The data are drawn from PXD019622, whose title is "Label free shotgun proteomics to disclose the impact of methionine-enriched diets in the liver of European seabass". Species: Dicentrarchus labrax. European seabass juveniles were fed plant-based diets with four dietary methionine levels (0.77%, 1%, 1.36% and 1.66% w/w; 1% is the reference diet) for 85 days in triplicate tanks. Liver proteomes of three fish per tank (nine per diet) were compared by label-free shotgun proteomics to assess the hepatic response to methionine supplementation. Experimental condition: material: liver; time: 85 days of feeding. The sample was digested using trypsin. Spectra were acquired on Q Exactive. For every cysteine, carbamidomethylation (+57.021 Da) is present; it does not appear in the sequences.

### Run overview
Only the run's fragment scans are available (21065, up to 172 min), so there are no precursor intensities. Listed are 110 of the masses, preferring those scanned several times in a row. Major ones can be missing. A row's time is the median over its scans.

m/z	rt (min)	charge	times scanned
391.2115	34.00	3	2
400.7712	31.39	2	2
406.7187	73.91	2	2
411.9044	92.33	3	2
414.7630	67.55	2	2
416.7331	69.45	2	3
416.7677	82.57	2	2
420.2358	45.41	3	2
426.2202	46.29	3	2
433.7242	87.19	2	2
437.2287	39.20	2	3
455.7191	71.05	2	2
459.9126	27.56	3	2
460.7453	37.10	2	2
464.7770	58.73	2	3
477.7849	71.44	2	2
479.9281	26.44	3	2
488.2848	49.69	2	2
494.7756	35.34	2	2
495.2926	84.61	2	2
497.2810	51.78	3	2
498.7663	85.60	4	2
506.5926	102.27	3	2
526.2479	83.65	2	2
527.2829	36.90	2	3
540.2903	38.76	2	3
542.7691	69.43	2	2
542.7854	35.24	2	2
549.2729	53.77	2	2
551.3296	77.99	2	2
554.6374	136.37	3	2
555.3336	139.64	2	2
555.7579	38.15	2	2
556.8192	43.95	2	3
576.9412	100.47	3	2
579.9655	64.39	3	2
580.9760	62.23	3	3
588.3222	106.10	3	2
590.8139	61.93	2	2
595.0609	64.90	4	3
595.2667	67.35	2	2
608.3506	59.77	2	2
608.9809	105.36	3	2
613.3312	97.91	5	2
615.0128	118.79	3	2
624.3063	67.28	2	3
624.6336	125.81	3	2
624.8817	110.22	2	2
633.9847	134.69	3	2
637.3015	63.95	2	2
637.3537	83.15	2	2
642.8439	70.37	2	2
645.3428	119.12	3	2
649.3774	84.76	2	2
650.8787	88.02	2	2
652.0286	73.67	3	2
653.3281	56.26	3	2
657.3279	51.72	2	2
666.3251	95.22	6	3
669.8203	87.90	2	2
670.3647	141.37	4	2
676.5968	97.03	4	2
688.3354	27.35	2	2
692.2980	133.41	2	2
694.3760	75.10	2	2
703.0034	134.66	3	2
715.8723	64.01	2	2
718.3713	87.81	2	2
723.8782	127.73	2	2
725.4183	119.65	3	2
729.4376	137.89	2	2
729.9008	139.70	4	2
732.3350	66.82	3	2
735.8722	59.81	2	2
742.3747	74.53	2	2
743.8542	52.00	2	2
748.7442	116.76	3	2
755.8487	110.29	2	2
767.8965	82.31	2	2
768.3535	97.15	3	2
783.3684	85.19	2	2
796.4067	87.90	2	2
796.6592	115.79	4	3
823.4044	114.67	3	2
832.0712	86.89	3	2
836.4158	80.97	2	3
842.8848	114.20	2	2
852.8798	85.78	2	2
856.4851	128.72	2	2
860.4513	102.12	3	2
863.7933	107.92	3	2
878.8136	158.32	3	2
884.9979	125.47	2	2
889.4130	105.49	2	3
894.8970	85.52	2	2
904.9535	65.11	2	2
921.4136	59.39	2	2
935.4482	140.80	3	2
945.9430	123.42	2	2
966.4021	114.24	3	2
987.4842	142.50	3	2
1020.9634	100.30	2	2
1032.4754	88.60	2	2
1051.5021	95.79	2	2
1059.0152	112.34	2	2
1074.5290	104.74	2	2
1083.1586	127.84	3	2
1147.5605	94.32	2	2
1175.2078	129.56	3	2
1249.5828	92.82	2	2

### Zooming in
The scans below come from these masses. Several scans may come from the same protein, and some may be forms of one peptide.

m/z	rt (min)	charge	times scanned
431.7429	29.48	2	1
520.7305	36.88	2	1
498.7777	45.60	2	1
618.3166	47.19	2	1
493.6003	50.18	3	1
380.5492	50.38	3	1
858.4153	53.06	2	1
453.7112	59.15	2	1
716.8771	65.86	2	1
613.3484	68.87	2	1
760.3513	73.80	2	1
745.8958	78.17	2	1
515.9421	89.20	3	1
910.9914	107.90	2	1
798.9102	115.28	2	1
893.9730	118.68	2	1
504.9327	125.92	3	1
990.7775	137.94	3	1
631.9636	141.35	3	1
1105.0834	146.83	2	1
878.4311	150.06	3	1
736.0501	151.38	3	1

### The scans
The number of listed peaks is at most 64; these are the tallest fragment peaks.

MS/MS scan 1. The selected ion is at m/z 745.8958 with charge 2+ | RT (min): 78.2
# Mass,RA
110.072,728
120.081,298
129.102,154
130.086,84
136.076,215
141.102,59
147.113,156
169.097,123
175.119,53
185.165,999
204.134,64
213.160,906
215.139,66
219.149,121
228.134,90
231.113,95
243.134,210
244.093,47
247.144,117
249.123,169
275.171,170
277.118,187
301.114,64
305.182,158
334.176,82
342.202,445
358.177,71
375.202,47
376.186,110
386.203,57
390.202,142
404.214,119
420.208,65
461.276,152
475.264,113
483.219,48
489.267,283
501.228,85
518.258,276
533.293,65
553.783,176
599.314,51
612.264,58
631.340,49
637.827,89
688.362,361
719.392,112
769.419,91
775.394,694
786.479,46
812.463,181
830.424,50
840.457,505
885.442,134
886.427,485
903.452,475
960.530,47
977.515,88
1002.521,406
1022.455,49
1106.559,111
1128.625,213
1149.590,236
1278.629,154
Ion assignments: 120.081 F immonium, 129.102 y1-H2O, 130.086 y1-NH3, 147.113 y1, 185.165 a2, 213.160 b2, 215.139 int. LE-CO, 219.149 int. FV-CO, 228.134 int. VQ, 243.134 int. LE, 244.093 int. NE, 247.144 int. FV, 249.123 int. EF-CO, 275.171 y3, 277.118 int. EF, 301.114 int. NEG, 342.202 b3, 358.177 int. EFV-H2O, 375.202 int. FVQ, 376.186 int. EFV, 386.203 y4-H2O, 390.202 int. LEF, 404.214 y4, 461.276 a4, 489.267 b4, 501.228 y5-NH3, 518.258 y5, 631.340 y6, 688.362 y7, 775.394 y8, 885.442 y9-H2O, 886.427 y9-NH3, 903.452 y9, 1002.521 y10, 1149.590 y11, 1278.629 y12
Peptide matches:
- VLEFVQSGINEGAK, 99%
Source protein: Aldehyde dehydrogenase 1 family, member A2 (A0A8C4GT73)
Probably co-isolated: RLEAELGAHEPAIQSVLDTGK (3+, m/z 745.40): 204.134 y2, 305.182 y3, 420.208 y4, 533.293 y5, 599.314 b5, 719.392 y7, 769.419 b7, 840.457 b8, 960.530 y9, 977.515 b9, 1106.559 b10, 1128.625 y11

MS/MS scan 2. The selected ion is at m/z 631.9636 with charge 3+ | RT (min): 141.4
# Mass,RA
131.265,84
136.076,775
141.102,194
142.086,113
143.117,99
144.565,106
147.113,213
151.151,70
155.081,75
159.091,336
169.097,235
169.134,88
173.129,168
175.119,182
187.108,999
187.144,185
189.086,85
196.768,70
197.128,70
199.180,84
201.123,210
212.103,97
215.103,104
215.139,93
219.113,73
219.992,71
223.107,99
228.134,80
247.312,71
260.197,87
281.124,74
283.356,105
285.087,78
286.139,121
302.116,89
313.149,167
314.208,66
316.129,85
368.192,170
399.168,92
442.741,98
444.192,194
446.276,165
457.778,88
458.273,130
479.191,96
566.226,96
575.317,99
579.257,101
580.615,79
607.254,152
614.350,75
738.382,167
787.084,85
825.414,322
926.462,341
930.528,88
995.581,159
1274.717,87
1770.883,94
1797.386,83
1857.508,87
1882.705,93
Ion assignments: 136.076 Y immonium, 147.113 y1, 159.091 W immonium, 187.108 a2, 215.103 b2, 260.197 y2, 313.149 int. PASG, 444.192 int. PASGM, 446.276 y3, 479.191 int. YEW, 566.226 int. SYEW, 575.317 y4, 607.254 int. PASGMY, 738.382 y5, 825.414 y6, 926.462 y7
Peptide matches:
- DVPASGMYFTSYEWLK, 99%
Source protein: Mitochondrial carnitine/acylcarnitine carrier protein (A0A8C4ERX5)

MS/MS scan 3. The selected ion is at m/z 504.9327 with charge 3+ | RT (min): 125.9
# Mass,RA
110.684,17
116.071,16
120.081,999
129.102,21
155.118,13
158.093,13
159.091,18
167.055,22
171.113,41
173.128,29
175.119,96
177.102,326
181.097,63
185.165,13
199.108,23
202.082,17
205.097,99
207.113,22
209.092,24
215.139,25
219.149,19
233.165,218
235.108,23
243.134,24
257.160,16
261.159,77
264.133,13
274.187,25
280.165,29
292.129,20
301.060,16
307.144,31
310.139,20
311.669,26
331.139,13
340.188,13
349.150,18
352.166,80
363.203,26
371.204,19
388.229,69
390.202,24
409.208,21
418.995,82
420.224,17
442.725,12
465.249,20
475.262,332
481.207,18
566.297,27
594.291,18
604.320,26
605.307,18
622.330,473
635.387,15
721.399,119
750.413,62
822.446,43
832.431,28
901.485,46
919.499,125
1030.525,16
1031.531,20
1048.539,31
Ion assignments: 120.081 F immonium, 158.093 y1-NH3, 171.113 int. PT-CO, 175.119 y1, 177.102 a2, 181.097 int. PT-H2O, 199.108 int. PT, 202.082 int. SN, 205.097 b2, 207.113 int. FS-CO, 215.139 int. IE-CO, 233.165 int. FI-CO, 235.108 int. FS, 243.134 int. IE, 257.160 y2-NH3, 261.159 int. FI, 274.187 y2, 311.669 y5++, 331.139 int. FSN-H2O, 340.188 int. IEP, 349.150 int. FSN, 352.166 b3, 371.204 y3-NH3, 388.229 y3, 390.202 int. FIE, 465.249 b4, 475.262 y4, 566.297 a5, 594.291 b5, 604.320 y5-H2O, 605.307 y5-NH3, 622.330 y5, 721.399 y6, 822.446 y7, 901.485 y8-H2O, 919.499 y8, 1030.525 y9-H2O, 1031.531 y9-H2O isotope, 1048.539 y9
Peptide matches:
- GFFIEPTVFSNVR, 99%
Source protein: Aldehyde dehydrogenase 1 family, member A2 (A0A8C4GT73)

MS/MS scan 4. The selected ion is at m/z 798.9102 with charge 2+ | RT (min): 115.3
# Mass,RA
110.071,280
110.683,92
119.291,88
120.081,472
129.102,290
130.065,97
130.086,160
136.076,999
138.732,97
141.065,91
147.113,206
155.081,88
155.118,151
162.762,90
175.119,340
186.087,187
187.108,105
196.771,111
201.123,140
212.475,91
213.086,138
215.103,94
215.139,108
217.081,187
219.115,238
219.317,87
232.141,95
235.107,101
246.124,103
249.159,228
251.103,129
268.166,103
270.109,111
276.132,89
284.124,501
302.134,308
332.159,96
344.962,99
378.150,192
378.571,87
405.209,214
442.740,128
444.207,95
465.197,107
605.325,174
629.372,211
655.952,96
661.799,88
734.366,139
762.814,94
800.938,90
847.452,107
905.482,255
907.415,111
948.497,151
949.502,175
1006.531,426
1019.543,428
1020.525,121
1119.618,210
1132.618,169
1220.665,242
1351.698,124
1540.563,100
Ion assignments: 129.102 y1-H2O, 130.086 y1-NH3, 136.076 Y immonium, 147.113 y1, 187.108 y2-NH3, 284.124 b3-H2O, 302.134 b3, 405.209 y4, 444.207 int. ESLN, 465.197 b4, 605.325 y6, 734.366 y7, 847.452 y8, 948.497 y9, 949.502 y9 isotope, 1019.543 y10, 1132.618 y11
Peptide matches:
- DSVYLATIESLNSGK, 99%
Source protein: Aldehyde dehydrogenase 1 family, member A2 (A0A8C4GT73)

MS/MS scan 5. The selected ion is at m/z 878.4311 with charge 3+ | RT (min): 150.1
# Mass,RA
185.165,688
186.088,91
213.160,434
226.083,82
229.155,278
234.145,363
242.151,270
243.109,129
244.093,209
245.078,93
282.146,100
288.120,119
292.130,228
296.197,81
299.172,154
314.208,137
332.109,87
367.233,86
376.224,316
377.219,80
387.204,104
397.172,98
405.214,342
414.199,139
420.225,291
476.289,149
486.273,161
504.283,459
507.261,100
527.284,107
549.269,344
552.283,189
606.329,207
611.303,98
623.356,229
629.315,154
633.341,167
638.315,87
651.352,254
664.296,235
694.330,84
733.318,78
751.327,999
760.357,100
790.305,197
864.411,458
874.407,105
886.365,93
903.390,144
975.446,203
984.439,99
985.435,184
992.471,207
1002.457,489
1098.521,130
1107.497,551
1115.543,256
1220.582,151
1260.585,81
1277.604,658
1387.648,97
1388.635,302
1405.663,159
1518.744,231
Ion assignments: 185.165 a2, 186.088 int. QG, 213.160 b2, 234.145 y2, 242.151 int. QI, 243.109 int. NQ, 244.093 int. DQ, 245.078 int. DE, 288.120 int. TAD, 296.197 b3-H2O, 299.172 int. LQG, 314.208 b3, 332.109 int. SDE, 367.233 b4-H2O, 414.199 int. QGLD, 420.225 y3, 549.269 y4, 611.303 b6-H2O, 629.315 b6, 664.296 y5, 694.330 y12-H2O++, 733.318 y6-H2O, 751.327 y6, 760.357 b7, 864.411 y7, 874.407 b8, 975.446 y8-NH3, 984.439 b9-H2O, 985.435 b9-NH3, 992.471 y8, 1002.457 b9, 1098.521 b10-NH3, 1107.497 y9, 1115.543 b10, 1220.582 y10, 1277.604 y11, 1387.648 y12-H2O, 1388.635 y12-NH3, 1405.663 y12, 1518.744 y13
Peptide matches:
- LVTADEMNQILQGLDQISDEWSK, 99%
Source protein: Argininosuccinate lyase (A0A8C4GDS4)

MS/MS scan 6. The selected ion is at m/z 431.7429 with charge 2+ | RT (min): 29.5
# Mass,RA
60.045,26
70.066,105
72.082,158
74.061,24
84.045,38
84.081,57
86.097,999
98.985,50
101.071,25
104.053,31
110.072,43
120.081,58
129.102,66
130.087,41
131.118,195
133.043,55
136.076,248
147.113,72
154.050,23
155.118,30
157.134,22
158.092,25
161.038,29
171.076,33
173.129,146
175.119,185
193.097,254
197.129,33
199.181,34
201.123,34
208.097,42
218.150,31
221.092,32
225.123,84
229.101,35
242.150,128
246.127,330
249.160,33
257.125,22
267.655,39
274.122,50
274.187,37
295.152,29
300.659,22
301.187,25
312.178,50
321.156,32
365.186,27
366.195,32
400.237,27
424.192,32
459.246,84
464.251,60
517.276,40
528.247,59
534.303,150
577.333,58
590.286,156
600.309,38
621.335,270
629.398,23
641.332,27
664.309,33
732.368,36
Ion assignments: 60.045 S immonium, 70.066 P immonium, 72.082 V immonium, 84.045 Q-NH3 immonium, 86.097 L/I immonium, 101.071 Q immonium, 136.076 Y immonium, 158.092 y1-NH3, 175.119 y1, 197.129 int. PV, 225.123 b2-NH3, 242.150 b2, 267.655 y4++, 301.187 a3, 321.156 y2-NH3, 366.195 y6-H2O++, 517.276 y4-NH3, 534.303 y4, 621.335 y5, 732.368 y6-NH3
Peptide matches:
- LQSPVYR, 75%
- other, 25%
Source protein: Amine oxidase (mao, A0A8P4KMH3), if the peptide is right

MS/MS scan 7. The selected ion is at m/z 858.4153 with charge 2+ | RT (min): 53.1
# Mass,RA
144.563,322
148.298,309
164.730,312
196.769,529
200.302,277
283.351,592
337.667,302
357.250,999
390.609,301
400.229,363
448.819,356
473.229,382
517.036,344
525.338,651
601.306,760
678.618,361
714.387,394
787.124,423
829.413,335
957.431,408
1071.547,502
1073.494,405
Ion assignments: 400.229 y4, 601.306 y6, 714.387 y7, 829.413 y8, 1071.547 y10
Peptide matches:
- LNQSDSIEDINSPAGR, 90%
Source protein: Protein Hook homolog 3 (hook3, A0A8C4EG46)

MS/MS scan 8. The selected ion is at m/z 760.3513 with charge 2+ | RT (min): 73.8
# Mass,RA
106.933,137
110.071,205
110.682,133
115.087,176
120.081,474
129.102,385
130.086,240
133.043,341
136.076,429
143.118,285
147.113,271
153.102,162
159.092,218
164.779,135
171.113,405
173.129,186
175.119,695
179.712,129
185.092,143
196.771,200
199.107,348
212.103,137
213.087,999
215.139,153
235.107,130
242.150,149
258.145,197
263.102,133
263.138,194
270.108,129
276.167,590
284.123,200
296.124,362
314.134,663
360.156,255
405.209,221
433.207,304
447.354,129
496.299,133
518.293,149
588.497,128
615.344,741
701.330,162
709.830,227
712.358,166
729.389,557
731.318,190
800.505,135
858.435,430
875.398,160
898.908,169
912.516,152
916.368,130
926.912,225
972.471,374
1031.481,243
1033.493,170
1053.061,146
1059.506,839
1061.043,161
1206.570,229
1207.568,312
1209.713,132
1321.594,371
Ion assignments: 120.081 F immonium, 171.113 a2, 175.119 y1, 185.092 int. PD-CO, 199.107 b2, 212.103 int. NP, 213.087 int. PD, 235.107 int. FS, 263.102 int. DF, 276.167 y2, 296.124 b3-H2O, 314.134 b3, 360.156 int. PDF, 405.209 y3, 518.293 y4, 615.344 y5, 709.830 y12++, 712.358 y6-NH3, 729.389 y6, 858.435 y7, 972.471 y8, 1059.506 y9, 1206.570 y10, 1207.568 y10 isotope, 1321.594 y11
Peptide matches:
- TPDFSNENPLETR, 99%
Source protein: a variant or close relative of Sodium/potassium-transporting ATPase subunit alpha (A0A0H4U807)

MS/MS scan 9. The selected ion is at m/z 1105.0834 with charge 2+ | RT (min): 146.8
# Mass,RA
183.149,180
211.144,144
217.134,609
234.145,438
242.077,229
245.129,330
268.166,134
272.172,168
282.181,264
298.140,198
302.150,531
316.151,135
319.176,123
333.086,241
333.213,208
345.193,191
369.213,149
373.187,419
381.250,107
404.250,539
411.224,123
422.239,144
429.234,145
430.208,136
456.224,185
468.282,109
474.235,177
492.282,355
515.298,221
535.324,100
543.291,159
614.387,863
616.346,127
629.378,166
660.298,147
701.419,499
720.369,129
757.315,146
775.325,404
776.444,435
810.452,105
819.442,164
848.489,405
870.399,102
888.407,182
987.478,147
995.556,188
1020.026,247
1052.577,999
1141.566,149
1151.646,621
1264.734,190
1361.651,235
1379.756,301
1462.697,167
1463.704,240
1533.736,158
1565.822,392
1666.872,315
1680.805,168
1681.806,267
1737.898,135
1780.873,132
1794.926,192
Ion assignments: 183.149 int. LP-CO, 211.144 int. LP, 217.134 int. PF-CO, 234.145 y2, 245.129 int. PF, 268.166 b3, 282.181 int. PIA, 302.150 int. PFG, 333.213 y3, 369.213 int. SPIA, 373.187 int. PFGA, 381.250 int. PIAV, 404.250 y4, 468.282 int. PIAVS, 474.235 int. PFGAT, 515.298 a6, 543.291 b6, 614.387 y6, 701.419 y7, 848.489 y8, 995.556 y9, 1020.026 y20++, 1052.577 y10, 1151.646 y11, 1264.734 y12, 1379.756 y13, 1565.822 y15, 1666.872 y16, 1737.898 y17, 1794.926 y18
Peptide matches:
- GLPFGATGEDIVGFFSPIAVSK, 99%
Source protein: RRM domain-containing protein (grsf1, A0A8C4IJA8)

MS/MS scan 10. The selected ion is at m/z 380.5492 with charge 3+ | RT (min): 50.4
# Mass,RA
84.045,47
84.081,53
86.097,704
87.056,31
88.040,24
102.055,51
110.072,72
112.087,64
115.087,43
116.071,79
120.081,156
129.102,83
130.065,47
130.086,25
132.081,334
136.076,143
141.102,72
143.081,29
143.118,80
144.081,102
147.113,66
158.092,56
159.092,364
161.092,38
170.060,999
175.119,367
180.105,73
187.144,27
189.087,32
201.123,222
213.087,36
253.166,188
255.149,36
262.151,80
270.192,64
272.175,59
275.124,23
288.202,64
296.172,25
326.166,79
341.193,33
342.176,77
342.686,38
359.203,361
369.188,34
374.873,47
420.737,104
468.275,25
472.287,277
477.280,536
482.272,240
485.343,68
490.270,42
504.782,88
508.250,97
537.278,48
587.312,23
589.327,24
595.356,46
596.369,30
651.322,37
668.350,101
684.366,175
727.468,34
Ion assignments: 86.097 L/I immonium, 88.040 D immonium, 112.087 R-NH3 immonium, 158.092 y1-NH3, 159.092 W immonium, 175.119 y1, 180.105 y3++, 213.087 int. PD, 262.151 y2, 270.192 int. IR, 272.175 a2, 326.166 b5-NH3++, 341.193 y3-H2O, 342.176 y3-NH3, 342.686 y6++, 359.203 y3, 369.188 int. RPD, 374.873 prec-NH3+++, 420.737 y7++, 468.275 y8-H2O++, 472.287 y4, 477.280 y8++, 482.272 int. IRPD, 587.312 y5, 651.322 b5-NH3, 668.350 b5, 684.366 y6
Peptide matches:
- WIRPDLPSR, 99%
Source protein: Cystathionine beta-synthase (LOC127378551, A0A8C4F3S7)

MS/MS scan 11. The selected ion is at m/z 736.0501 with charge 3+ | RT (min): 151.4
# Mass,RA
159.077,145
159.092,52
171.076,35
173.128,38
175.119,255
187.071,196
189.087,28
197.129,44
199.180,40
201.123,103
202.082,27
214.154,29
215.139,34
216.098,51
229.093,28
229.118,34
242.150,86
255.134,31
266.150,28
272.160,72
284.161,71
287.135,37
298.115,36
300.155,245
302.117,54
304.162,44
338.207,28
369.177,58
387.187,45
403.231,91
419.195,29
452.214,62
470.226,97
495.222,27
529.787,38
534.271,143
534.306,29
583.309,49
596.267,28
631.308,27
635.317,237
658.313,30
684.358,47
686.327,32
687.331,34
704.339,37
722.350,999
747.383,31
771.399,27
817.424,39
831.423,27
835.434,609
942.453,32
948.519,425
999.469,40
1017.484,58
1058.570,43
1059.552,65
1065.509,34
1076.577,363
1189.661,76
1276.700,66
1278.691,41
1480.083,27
Ion assignments: 159.077 a2, 171.076 int. ST-H2O, 173.128 int. IS-CO, 175.119 y1, 187.071 b2, 189.087 int. ST, 197.129 int. TL-H2O, 201.123 int. IS, 202.082 int. NS, 214.154 int. LQ-CO, 215.139 int. TL, 216.098 int. TN, 229.093 int. NN, 229.118 int. VE, 242.150 int. LQ, 272.160 a3, 287.135 y2-NH3, 300.155 b3, 304.162 y2, 369.177 b4-H2O, 387.187 b4, 403.231 y3, 419.195 int. STMV, 470.226 b5-H2O, 529.787 y9-H2O++, 534.271 y4, 583.309 b6-H2O, 635.317 y5, 684.358 b7-H2O, 704.339 y6-H2O, 722.350 y6, 817.424 y7-H2O, 835.434 y7, 948.519 y8, 999.469 b10-H2O, 1017.484 b10, 1058.570 y9-H2O, 1059.552 y9-NH3, 1076.577 y9, 1189.661 y10, 1276.700 y11
Peptide matches:
- DAISTLTNNSLQLISTMVER, 99%
Source protein: a variant or close relative of Argininosuccinate lyase (A0A8C4GDS4)

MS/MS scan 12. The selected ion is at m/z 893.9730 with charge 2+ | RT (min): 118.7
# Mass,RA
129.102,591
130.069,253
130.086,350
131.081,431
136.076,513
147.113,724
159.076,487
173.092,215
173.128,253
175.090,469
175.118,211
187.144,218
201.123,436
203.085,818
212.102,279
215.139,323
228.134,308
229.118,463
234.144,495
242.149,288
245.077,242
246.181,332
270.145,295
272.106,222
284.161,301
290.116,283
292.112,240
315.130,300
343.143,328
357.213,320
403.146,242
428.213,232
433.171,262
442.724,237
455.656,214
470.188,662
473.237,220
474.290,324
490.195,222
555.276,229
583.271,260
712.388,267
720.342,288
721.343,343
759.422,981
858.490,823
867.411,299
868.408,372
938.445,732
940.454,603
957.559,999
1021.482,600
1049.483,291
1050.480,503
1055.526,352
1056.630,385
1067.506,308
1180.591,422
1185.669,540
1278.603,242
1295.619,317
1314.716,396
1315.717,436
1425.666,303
Ion assignments: 129.102 y1-H2O, 130.086 y1-NH3, 147.113 y1, 246.181 y2, 270.145 b3-H2O, 315.130 int. NAE, 357.213 y3-H2O, 428.213 int. INAE, 473.237 b5, 474.290 y4, 759.422 y7, 858.490 y8, 957.559 y9, 1056.630 y10, 1185.669 y11, 1314.716 y12, 1315.717 y12 isotope
Peptide matches:
- SSINAEEVVVGDLVEVK, 99%
Source protein: a variant or close relative of Sodium/potassium-transporting ATPase subunit alpha (A0A0H4U807)

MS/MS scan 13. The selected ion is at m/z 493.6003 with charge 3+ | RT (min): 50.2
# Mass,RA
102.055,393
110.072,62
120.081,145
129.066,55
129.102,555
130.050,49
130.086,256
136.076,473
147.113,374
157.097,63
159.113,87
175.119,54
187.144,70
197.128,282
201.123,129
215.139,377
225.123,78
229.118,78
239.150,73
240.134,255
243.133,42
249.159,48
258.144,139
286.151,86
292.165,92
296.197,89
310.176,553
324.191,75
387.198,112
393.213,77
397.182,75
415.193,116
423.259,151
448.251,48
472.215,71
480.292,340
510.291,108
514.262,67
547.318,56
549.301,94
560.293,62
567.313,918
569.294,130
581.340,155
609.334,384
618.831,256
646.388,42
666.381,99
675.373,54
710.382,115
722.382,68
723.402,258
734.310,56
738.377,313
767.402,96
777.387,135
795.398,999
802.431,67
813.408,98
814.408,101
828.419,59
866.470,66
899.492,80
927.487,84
Ion assignments: 102.055 a1, 129.102 y1-H2O, 130.086 y1-NH3, 136.076 Y immonium, 147.113 y1, 157.097 int. GV, 201.123 int. SL, 215.139 a2, 225.123 b2-H2O, 240.134 int. GSL-H2O, 243.133 b2, 258.144 int. GSL, 286.151 int. RE, 292.165 y2-H2O, 310.176 y2, 324.191 b3-H2O, 397.182 int. REE-H2O, 415.193 int. REE, 423.259 y3, 472.215 int. REEG, 480.292 b4-H2O, 510.291 y4, 514.262 int. VREE, 549.301 y5-H2O, 560.293 y10-H2O++, 567.313 y5, 569.294 y10++, 609.334 b5-H2O, 618.831 y11++, 666.381 y6, 675.373 y12++, 723.402 y7, 738.377 b6-H2O, 795.398 b7-H2O, 813.408 b7, 814.408 b7 isotope
Peptide matches:
- ELVREEGVGSLYK, 99%
Source protein: Mitochondrial carnitine/acylcarnitine carrier protein (A0A8C4ERX5)

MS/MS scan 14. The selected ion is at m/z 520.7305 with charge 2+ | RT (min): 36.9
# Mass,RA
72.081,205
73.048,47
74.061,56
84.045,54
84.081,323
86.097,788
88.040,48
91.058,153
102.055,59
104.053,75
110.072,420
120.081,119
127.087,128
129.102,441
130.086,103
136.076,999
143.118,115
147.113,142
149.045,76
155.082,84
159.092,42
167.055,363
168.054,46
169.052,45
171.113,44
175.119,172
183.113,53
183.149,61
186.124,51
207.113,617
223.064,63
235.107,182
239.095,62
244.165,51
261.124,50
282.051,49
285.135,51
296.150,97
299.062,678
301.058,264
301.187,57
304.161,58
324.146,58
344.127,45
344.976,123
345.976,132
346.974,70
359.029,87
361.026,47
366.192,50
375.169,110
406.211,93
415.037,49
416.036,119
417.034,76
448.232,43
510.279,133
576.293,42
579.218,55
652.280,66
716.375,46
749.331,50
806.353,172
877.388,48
Ion assignments: 72.081 V immonium, 84.081 K-NH3 immonium, 88.040 D immonium, 104.053 M immonium, 129.102 y1-H2O, 130.086 y1-NH3, 136.076 Y immonium, 147.113 y1, 207.113 a2, 235.107 b2, 261.124 y4++, 344.127 int. PMD, 375.169 y6++, 406.211 y3, 652.280 y5, 749.331 y6, 806.353 y7, 877.388 y8
Peptide matches:
- YAGPMDCVK, 99%
Source protein: Mitochondrial carnitine/acylcarnitine carrier protein (A0A8C4ERX5)

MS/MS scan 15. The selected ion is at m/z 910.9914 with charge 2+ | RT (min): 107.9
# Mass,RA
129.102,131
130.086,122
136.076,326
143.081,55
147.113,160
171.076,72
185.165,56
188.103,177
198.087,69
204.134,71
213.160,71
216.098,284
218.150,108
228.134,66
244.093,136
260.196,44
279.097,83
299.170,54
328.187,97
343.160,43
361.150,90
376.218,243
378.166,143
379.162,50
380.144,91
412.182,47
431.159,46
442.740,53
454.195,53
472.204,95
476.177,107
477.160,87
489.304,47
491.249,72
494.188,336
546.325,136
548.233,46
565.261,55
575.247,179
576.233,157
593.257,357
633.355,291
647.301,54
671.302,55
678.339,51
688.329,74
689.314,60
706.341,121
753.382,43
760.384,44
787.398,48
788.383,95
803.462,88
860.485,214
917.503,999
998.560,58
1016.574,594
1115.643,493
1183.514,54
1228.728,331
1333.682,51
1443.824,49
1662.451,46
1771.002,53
Ion assignments: 129.102 y1-H2O, 130.086 y1-NH3, 136.076 Y immonium, 143.081 int. AA, 147.113 y1, 185.165 int. VI-CO, 188.103 a2, 198.087 b2-H2O, 213.160 int. VI, 216.098 b2, 218.150 y2, 228.134 int. GGI, 279.097 int. YD, 328.187 int. DVI, 361.150 b3-H2O, 376.218 y4, 378.166 int. YDV, 379.162 b3, 380.144 int. TYD, 476.177 b4-H2O, 477.160 b4-NH3, 489.304 y5, 491.249 int. YDVI, 494.188 b4, 546.325 y6, 565.261 a5, 575.247 b5-H2O, 576.233 b5-NH3, 593.257 b5, 633.355 y7, 688.329 b6-H2O, 689.314 b6-NH3, 706.341 b6, 787.398 b7-H2O, 788.383 b7-NH3, 803.462 y9, 860.485 y10, 917.503 y11, 998.560 y12-H2O, 1016.574 y12, 1115.643 y13, 1228.728 y14
Peptide matches:
- NTYDVIVVGGGISGLSAAK, 99%
Source protein: Amine oxidase (mao, A0A8P4KMH3)

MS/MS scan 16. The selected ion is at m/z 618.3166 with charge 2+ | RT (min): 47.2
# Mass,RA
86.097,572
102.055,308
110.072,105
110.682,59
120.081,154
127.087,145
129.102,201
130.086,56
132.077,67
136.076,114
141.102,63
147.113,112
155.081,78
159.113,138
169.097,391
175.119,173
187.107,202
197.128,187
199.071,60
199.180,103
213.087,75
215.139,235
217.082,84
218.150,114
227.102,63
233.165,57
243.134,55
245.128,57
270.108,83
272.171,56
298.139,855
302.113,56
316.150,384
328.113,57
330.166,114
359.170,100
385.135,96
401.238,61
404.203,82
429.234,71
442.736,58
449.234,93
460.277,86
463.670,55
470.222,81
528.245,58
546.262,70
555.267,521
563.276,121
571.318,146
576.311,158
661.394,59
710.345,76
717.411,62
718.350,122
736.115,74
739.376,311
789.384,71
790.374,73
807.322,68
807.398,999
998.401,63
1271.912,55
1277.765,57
Ion assignments: 86.097 L/I immonium, 102.055 E immonium, 120.081 F immonium, 129.102 y1-H2O, 130.086 y1-NH3, 147.113 y1, 159.113 a2, 169.097 b2-H2O, 187.107 b2, 199.071 int. SE-H2O, 215.139 int. EI-CO, 217.082 int. SE, 243.134 int. EI, 245.128 int. PF, 298.139 b3-H2O, 316.150 b3, 330.166 int. SEI, 359.170 int. PFN, 401.238 a4, 404.203 y7++, 429.234 b4, 449.234 y4, 563.276 y5, 710.345 y6, 789.384 y7-H2O, 790.374 y7-NH3, 807.398 y7
Peptide matches:
- VSEIPFNSTNK, 99%
Source protein: Sodium/potassium-transporting ATPase subunit alpha (A0A0H4U807)

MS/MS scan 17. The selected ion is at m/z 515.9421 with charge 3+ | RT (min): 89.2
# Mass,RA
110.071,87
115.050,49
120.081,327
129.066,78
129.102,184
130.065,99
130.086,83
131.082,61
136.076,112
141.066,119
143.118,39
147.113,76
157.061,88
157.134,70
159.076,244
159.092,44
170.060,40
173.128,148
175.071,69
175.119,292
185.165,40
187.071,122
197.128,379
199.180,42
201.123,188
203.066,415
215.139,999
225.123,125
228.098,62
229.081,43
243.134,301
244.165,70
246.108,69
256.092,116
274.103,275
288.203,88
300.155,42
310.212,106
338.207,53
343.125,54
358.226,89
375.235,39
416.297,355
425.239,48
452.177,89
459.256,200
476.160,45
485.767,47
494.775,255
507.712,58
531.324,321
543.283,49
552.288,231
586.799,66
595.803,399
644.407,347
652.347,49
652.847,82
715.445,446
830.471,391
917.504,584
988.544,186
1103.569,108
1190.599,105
Ion assignments: no ion series assigned
Peptide matches: unknown

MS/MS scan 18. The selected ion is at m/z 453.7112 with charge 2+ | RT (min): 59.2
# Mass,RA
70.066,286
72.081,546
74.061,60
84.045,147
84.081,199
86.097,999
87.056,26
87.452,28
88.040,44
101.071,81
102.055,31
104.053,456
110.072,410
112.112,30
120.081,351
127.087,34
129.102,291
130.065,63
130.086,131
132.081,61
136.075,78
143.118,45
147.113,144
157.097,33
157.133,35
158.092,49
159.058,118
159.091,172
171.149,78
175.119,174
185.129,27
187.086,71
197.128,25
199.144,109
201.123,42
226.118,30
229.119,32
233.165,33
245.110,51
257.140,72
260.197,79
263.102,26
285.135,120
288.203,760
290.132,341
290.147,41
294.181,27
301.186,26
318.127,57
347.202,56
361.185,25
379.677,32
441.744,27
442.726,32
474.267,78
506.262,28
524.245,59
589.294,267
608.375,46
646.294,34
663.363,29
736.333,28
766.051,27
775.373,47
Ion assignments: 86.097 L/I immonium, 88.040 D immonium, 104.053 M immonium, 158.092 y1-NH3, 159.091 W immonium, 175.119 y1, 201.123 int. DI-CO, 229.119 int. DI, 288.203 y2, 290.132 a2, 318.127 b2, 379.677 y6-NH3++, 474.267 y4, 589.294 y5, 775.373 y6
Peptide matches:
- MWDADIR, 98%
Source protein: Argininosuccinate lyase (A0A8C4GDS4)

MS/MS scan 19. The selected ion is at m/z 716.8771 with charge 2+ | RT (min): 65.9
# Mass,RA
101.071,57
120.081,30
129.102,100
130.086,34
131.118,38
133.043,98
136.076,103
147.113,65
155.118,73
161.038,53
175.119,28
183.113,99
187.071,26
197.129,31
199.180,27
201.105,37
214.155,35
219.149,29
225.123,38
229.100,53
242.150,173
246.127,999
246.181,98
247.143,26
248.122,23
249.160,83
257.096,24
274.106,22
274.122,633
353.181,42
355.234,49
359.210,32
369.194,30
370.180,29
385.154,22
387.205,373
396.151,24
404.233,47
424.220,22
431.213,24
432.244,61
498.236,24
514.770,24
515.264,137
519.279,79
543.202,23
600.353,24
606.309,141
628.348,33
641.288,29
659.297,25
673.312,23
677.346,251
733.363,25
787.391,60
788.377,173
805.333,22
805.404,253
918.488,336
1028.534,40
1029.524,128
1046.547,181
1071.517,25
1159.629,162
Ion assignments: 101.071 Q immonium, 129.102 y1-H2O, 130.086 y1-NH3, 133.043 a1, 147.113 y1, 187.071 int. GE, 214.155 int. LQ-CO, 242.150 int. LQ, 246.127 a2, 246.181 y2, 274.122 b2, 355.234 int. LLQ, 359.210 a3, 369.194 b3-H2O, 387.205 b3, 432.244 y4, 498.236 b4-NH3, 514.770 y10-H2O++, 515.264 b4, 519.279 y5, 600.353 a5, 606.309 y6, 628.348 b5, 677.346 y7, 787.391 y8-H2O, 788.377 y8-NH3, 805.404 y8, 918.488 y9, 1028.534 y10-H2O, 1029.524 y10-NH3, 1046.547 y10, 1159.629 y11
Peptide matches:
- CLLQIQASSGEVK, 99%
Source protein: Mitochondrial carnitine/acylcarnitine carrier protein (A0A8C4ERX5)

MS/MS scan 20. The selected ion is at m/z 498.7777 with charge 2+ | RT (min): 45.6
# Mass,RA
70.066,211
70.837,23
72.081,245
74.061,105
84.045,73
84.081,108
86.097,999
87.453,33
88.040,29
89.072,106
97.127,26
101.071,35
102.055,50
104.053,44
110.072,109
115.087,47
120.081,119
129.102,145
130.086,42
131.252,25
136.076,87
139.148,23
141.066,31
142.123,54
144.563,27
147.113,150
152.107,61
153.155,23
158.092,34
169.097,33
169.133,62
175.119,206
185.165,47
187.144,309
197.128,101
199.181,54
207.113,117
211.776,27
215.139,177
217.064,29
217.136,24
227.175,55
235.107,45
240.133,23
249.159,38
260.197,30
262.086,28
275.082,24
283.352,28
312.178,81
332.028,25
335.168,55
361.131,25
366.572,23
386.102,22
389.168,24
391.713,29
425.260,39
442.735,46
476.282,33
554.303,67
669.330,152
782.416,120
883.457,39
Ion assignments: 74.061 T immonium, 84.045 E-H2O immonium, 86.097 L/I immonium, 88.040 D immonium, 102.055 E immonium, 110.072 H immonium, 158.092 y1-NH3, 175.119 y1, 187.144 a2, 197.128 b2-H2O, 215.139 b2, 312.178 y2, 335.168 y5++, 391.713 y6++, 425.260 y3, 554.303 y4, 669.330 y5, 782.416 y6, 883.457 y7
Peptide matches:
- LTLDELHR, 99%
Source protein: Sodium/potassium-transporting ATPase subunit alpha (A0A0H4U807)

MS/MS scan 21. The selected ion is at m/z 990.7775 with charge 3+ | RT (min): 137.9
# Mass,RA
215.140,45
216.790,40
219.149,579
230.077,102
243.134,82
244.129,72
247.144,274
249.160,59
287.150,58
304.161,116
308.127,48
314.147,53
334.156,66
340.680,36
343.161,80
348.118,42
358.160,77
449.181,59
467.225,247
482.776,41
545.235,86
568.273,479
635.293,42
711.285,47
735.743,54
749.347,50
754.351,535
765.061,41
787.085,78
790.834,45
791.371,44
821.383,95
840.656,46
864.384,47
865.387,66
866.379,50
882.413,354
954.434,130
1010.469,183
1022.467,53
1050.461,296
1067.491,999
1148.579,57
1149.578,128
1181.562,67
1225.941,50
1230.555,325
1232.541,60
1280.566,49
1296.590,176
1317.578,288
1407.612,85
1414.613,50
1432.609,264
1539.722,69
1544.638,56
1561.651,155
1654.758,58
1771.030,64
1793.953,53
Ion assignments: 215.140 int. LE-CO, 219.149 a2, 230.077 int. ND, 243.134 int. LE, 244.129 int. DK, 247.144 b2, 304.161 y2, 308.127 int. SYG, 314.147 int. GQQ, 334.156 int. FW, 343.161 int. IND, 358.160 int. DLE, 449.181 int. FWD, 467.225 y3, 545.235 int. WDDK, 568.273 y4, 754.351 y5, 791.371 b6, 865.387 y6-NH3, 882.413 y6, 954.434 b7, 1010.469 y7, 1050.461 y8-NH3, 1067.491 y8, 1181.562 b9, 1230.555 y9, 1296.590 b10, 1317.578 y10, 1414.613 y11-H2O, 1432.609 y11, 1544.638 y12-NH3, 1561.651 y12
Peptide matches:
- VFWDDKYINDLEDSYGQQWTYER, 99%
Source protein: Sodium/potassium-transporting ATPase subunit alpha (A0A0H4U807)

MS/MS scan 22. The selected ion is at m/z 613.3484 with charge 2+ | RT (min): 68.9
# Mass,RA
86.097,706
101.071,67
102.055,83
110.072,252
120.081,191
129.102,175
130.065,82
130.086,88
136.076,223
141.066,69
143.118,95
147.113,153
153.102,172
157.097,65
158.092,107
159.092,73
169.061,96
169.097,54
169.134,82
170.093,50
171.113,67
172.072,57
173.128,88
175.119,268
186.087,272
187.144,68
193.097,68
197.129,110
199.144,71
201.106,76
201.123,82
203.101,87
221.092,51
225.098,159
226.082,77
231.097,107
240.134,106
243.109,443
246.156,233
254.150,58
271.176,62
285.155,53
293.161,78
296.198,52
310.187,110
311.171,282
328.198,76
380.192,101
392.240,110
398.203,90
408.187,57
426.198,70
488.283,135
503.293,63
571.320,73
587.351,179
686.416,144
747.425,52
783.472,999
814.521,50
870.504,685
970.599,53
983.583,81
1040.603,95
Ion assignments: 86.097 L/I immonium, 102.055 E immonium, 143.118 int. GL-CO, 158.092 a2, 169.061 b2-NH3, 169.134 int. PV-CO, 171.113 int. GL, 172.072 int. NG, 173.128 int. LS-CO, 175.119 y1, 186.087 b2, 197.129 int. PV, 199.144 int. VV, 201.123 int. LS, 225.098 b3-H2O, 226.082 b3-NH3, 243.109 b3, 246.156 y2, 285.155 int. NGL, 296.198 int. PVV, 392.240 y7++, 426.198 b5-NH3, 488.283 y4, 587.351 y5, 686.416 y6, 783.472 y7, 870.504 y8, 983.583 y9, 1040.603 y10
Peptide matches:
- ANGLSPVVLEAR, 99%
Source protein: Amine oxidase (mao, A0A8P4KMH3)

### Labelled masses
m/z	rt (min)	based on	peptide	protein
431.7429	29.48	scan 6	LQSPVYR (uncertain)	mao, if the peptide is right
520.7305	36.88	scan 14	YAGPMDCVK	Mitochondrial carnitine/acylcarnitine carrier protein (A0A8C4ERX5)
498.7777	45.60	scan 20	LTLDELHR	Sodium/potassium-transporting ATPase subunit alpha (A0A0H4U807)
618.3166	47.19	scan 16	VSEIPFNSTNK	Sodium/potassium-transporting ATPase subunit alpha (A0A0H4U807)
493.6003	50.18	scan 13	ELVREEGVGSLYK	Mitochondrial carnitine/acylcarnitine carrier protein (A0A8C4ERX5)
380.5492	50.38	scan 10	WIRPDLPSR	Cystathionine beta-synthase (A0A8C4F3S7)
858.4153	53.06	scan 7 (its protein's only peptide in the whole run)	LNQSDSIEDINSPAGR	hook3 (rests on one peptide)
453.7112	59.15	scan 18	MWDADIR	Argininosuccinate lyase (A0A8C4GDS4)
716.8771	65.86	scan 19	CLLQIQASSGEVK	Mitochondrial carnitine/acylcarnitine carrier protein (A0A8C4ERX5)
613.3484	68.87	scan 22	ANGLSPVVLEAR	mao
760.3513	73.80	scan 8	TPDFSNENPLETR	a variant or close relative of Sodium/potassium-transporting ATPase subunit alpha (A0A0H4U807)
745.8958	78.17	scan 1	VLEFVQSGINEGAK	Aldehyde dehydrogenase 1 family, member A2 (A0A8C4GT73)
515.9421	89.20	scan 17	no label	-
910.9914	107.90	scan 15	NTYDVIVVGGGISGLSAAK	mao
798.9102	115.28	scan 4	DSVYLATIESLNSGK	Aldehyde dehydrogenase 1 family, member A2 (A0A8C4GT73)
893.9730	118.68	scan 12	SSINAEEVVVGDLVEVK	a variant or close relative of Sodium/potassium-transporting ATPase subunit alpha (A0A0H4U807)
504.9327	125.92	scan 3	GFFIEPTVFSNVR	Aldehyde dehydrogenase 1 family, member A2 (A0A8C4GT73)
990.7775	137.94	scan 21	VFWDDKYINDLEDSYGQQWTYER	Sodium/potassium-transporting ATPase subunit alpha (A0A0H4U807)
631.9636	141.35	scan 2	DVPASGMYFTSYEWLK	Mitochondrial carnitine/acylcarnitine carrier protein (A0A8C4ERX5)
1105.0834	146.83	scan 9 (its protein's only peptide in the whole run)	GLPFGATGEDIVGFFSPIAVSK	grsf1 (rests on one peptide)
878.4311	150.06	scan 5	LVTADEMNQILQGLDQISDEWSK	Argininosuccinate lyase (A0A8C4GDS4)
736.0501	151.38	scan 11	DAISTLTNNSLQLISTMVER	a variant or close relative of Argininosuccinate lyase (A0A8C4GDS4)

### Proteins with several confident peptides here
- Scans 1, 3 and 4: 3 peptides of Aldehyde dehydrogenase 1 family, member A2 (A0A8C4GT73). These scans cover residues 144-158, 399-412 and 424-436 of its 546 residues.
- Scans 2, 13, 14 and 19: 4 peptides of Mitochondrial carnitine/acylcarnitine carrier protein (A0A8C4ERX5). These scans cover residues 205-226, 248-263 and 324-336 of its 370 residues.
- Scans 5, 11 and 18: 3 peptides of Argininosuccinate lyase (A0A8C4GDS4) or of its close relatives.
- Scans 8, 12, 16, 20 and 21: 5 peptides of Sodium/potassium-transporting ATPase subunit alpha (A0A0H4U807) or of its close relatives.
- Scans 15 and 22: 2 peptides of Amine oxidase (mao, A0A8P4KMH3). These scans cover residues 6-24 and 28-39 of its 524 residues. Scan 6 may belong here too.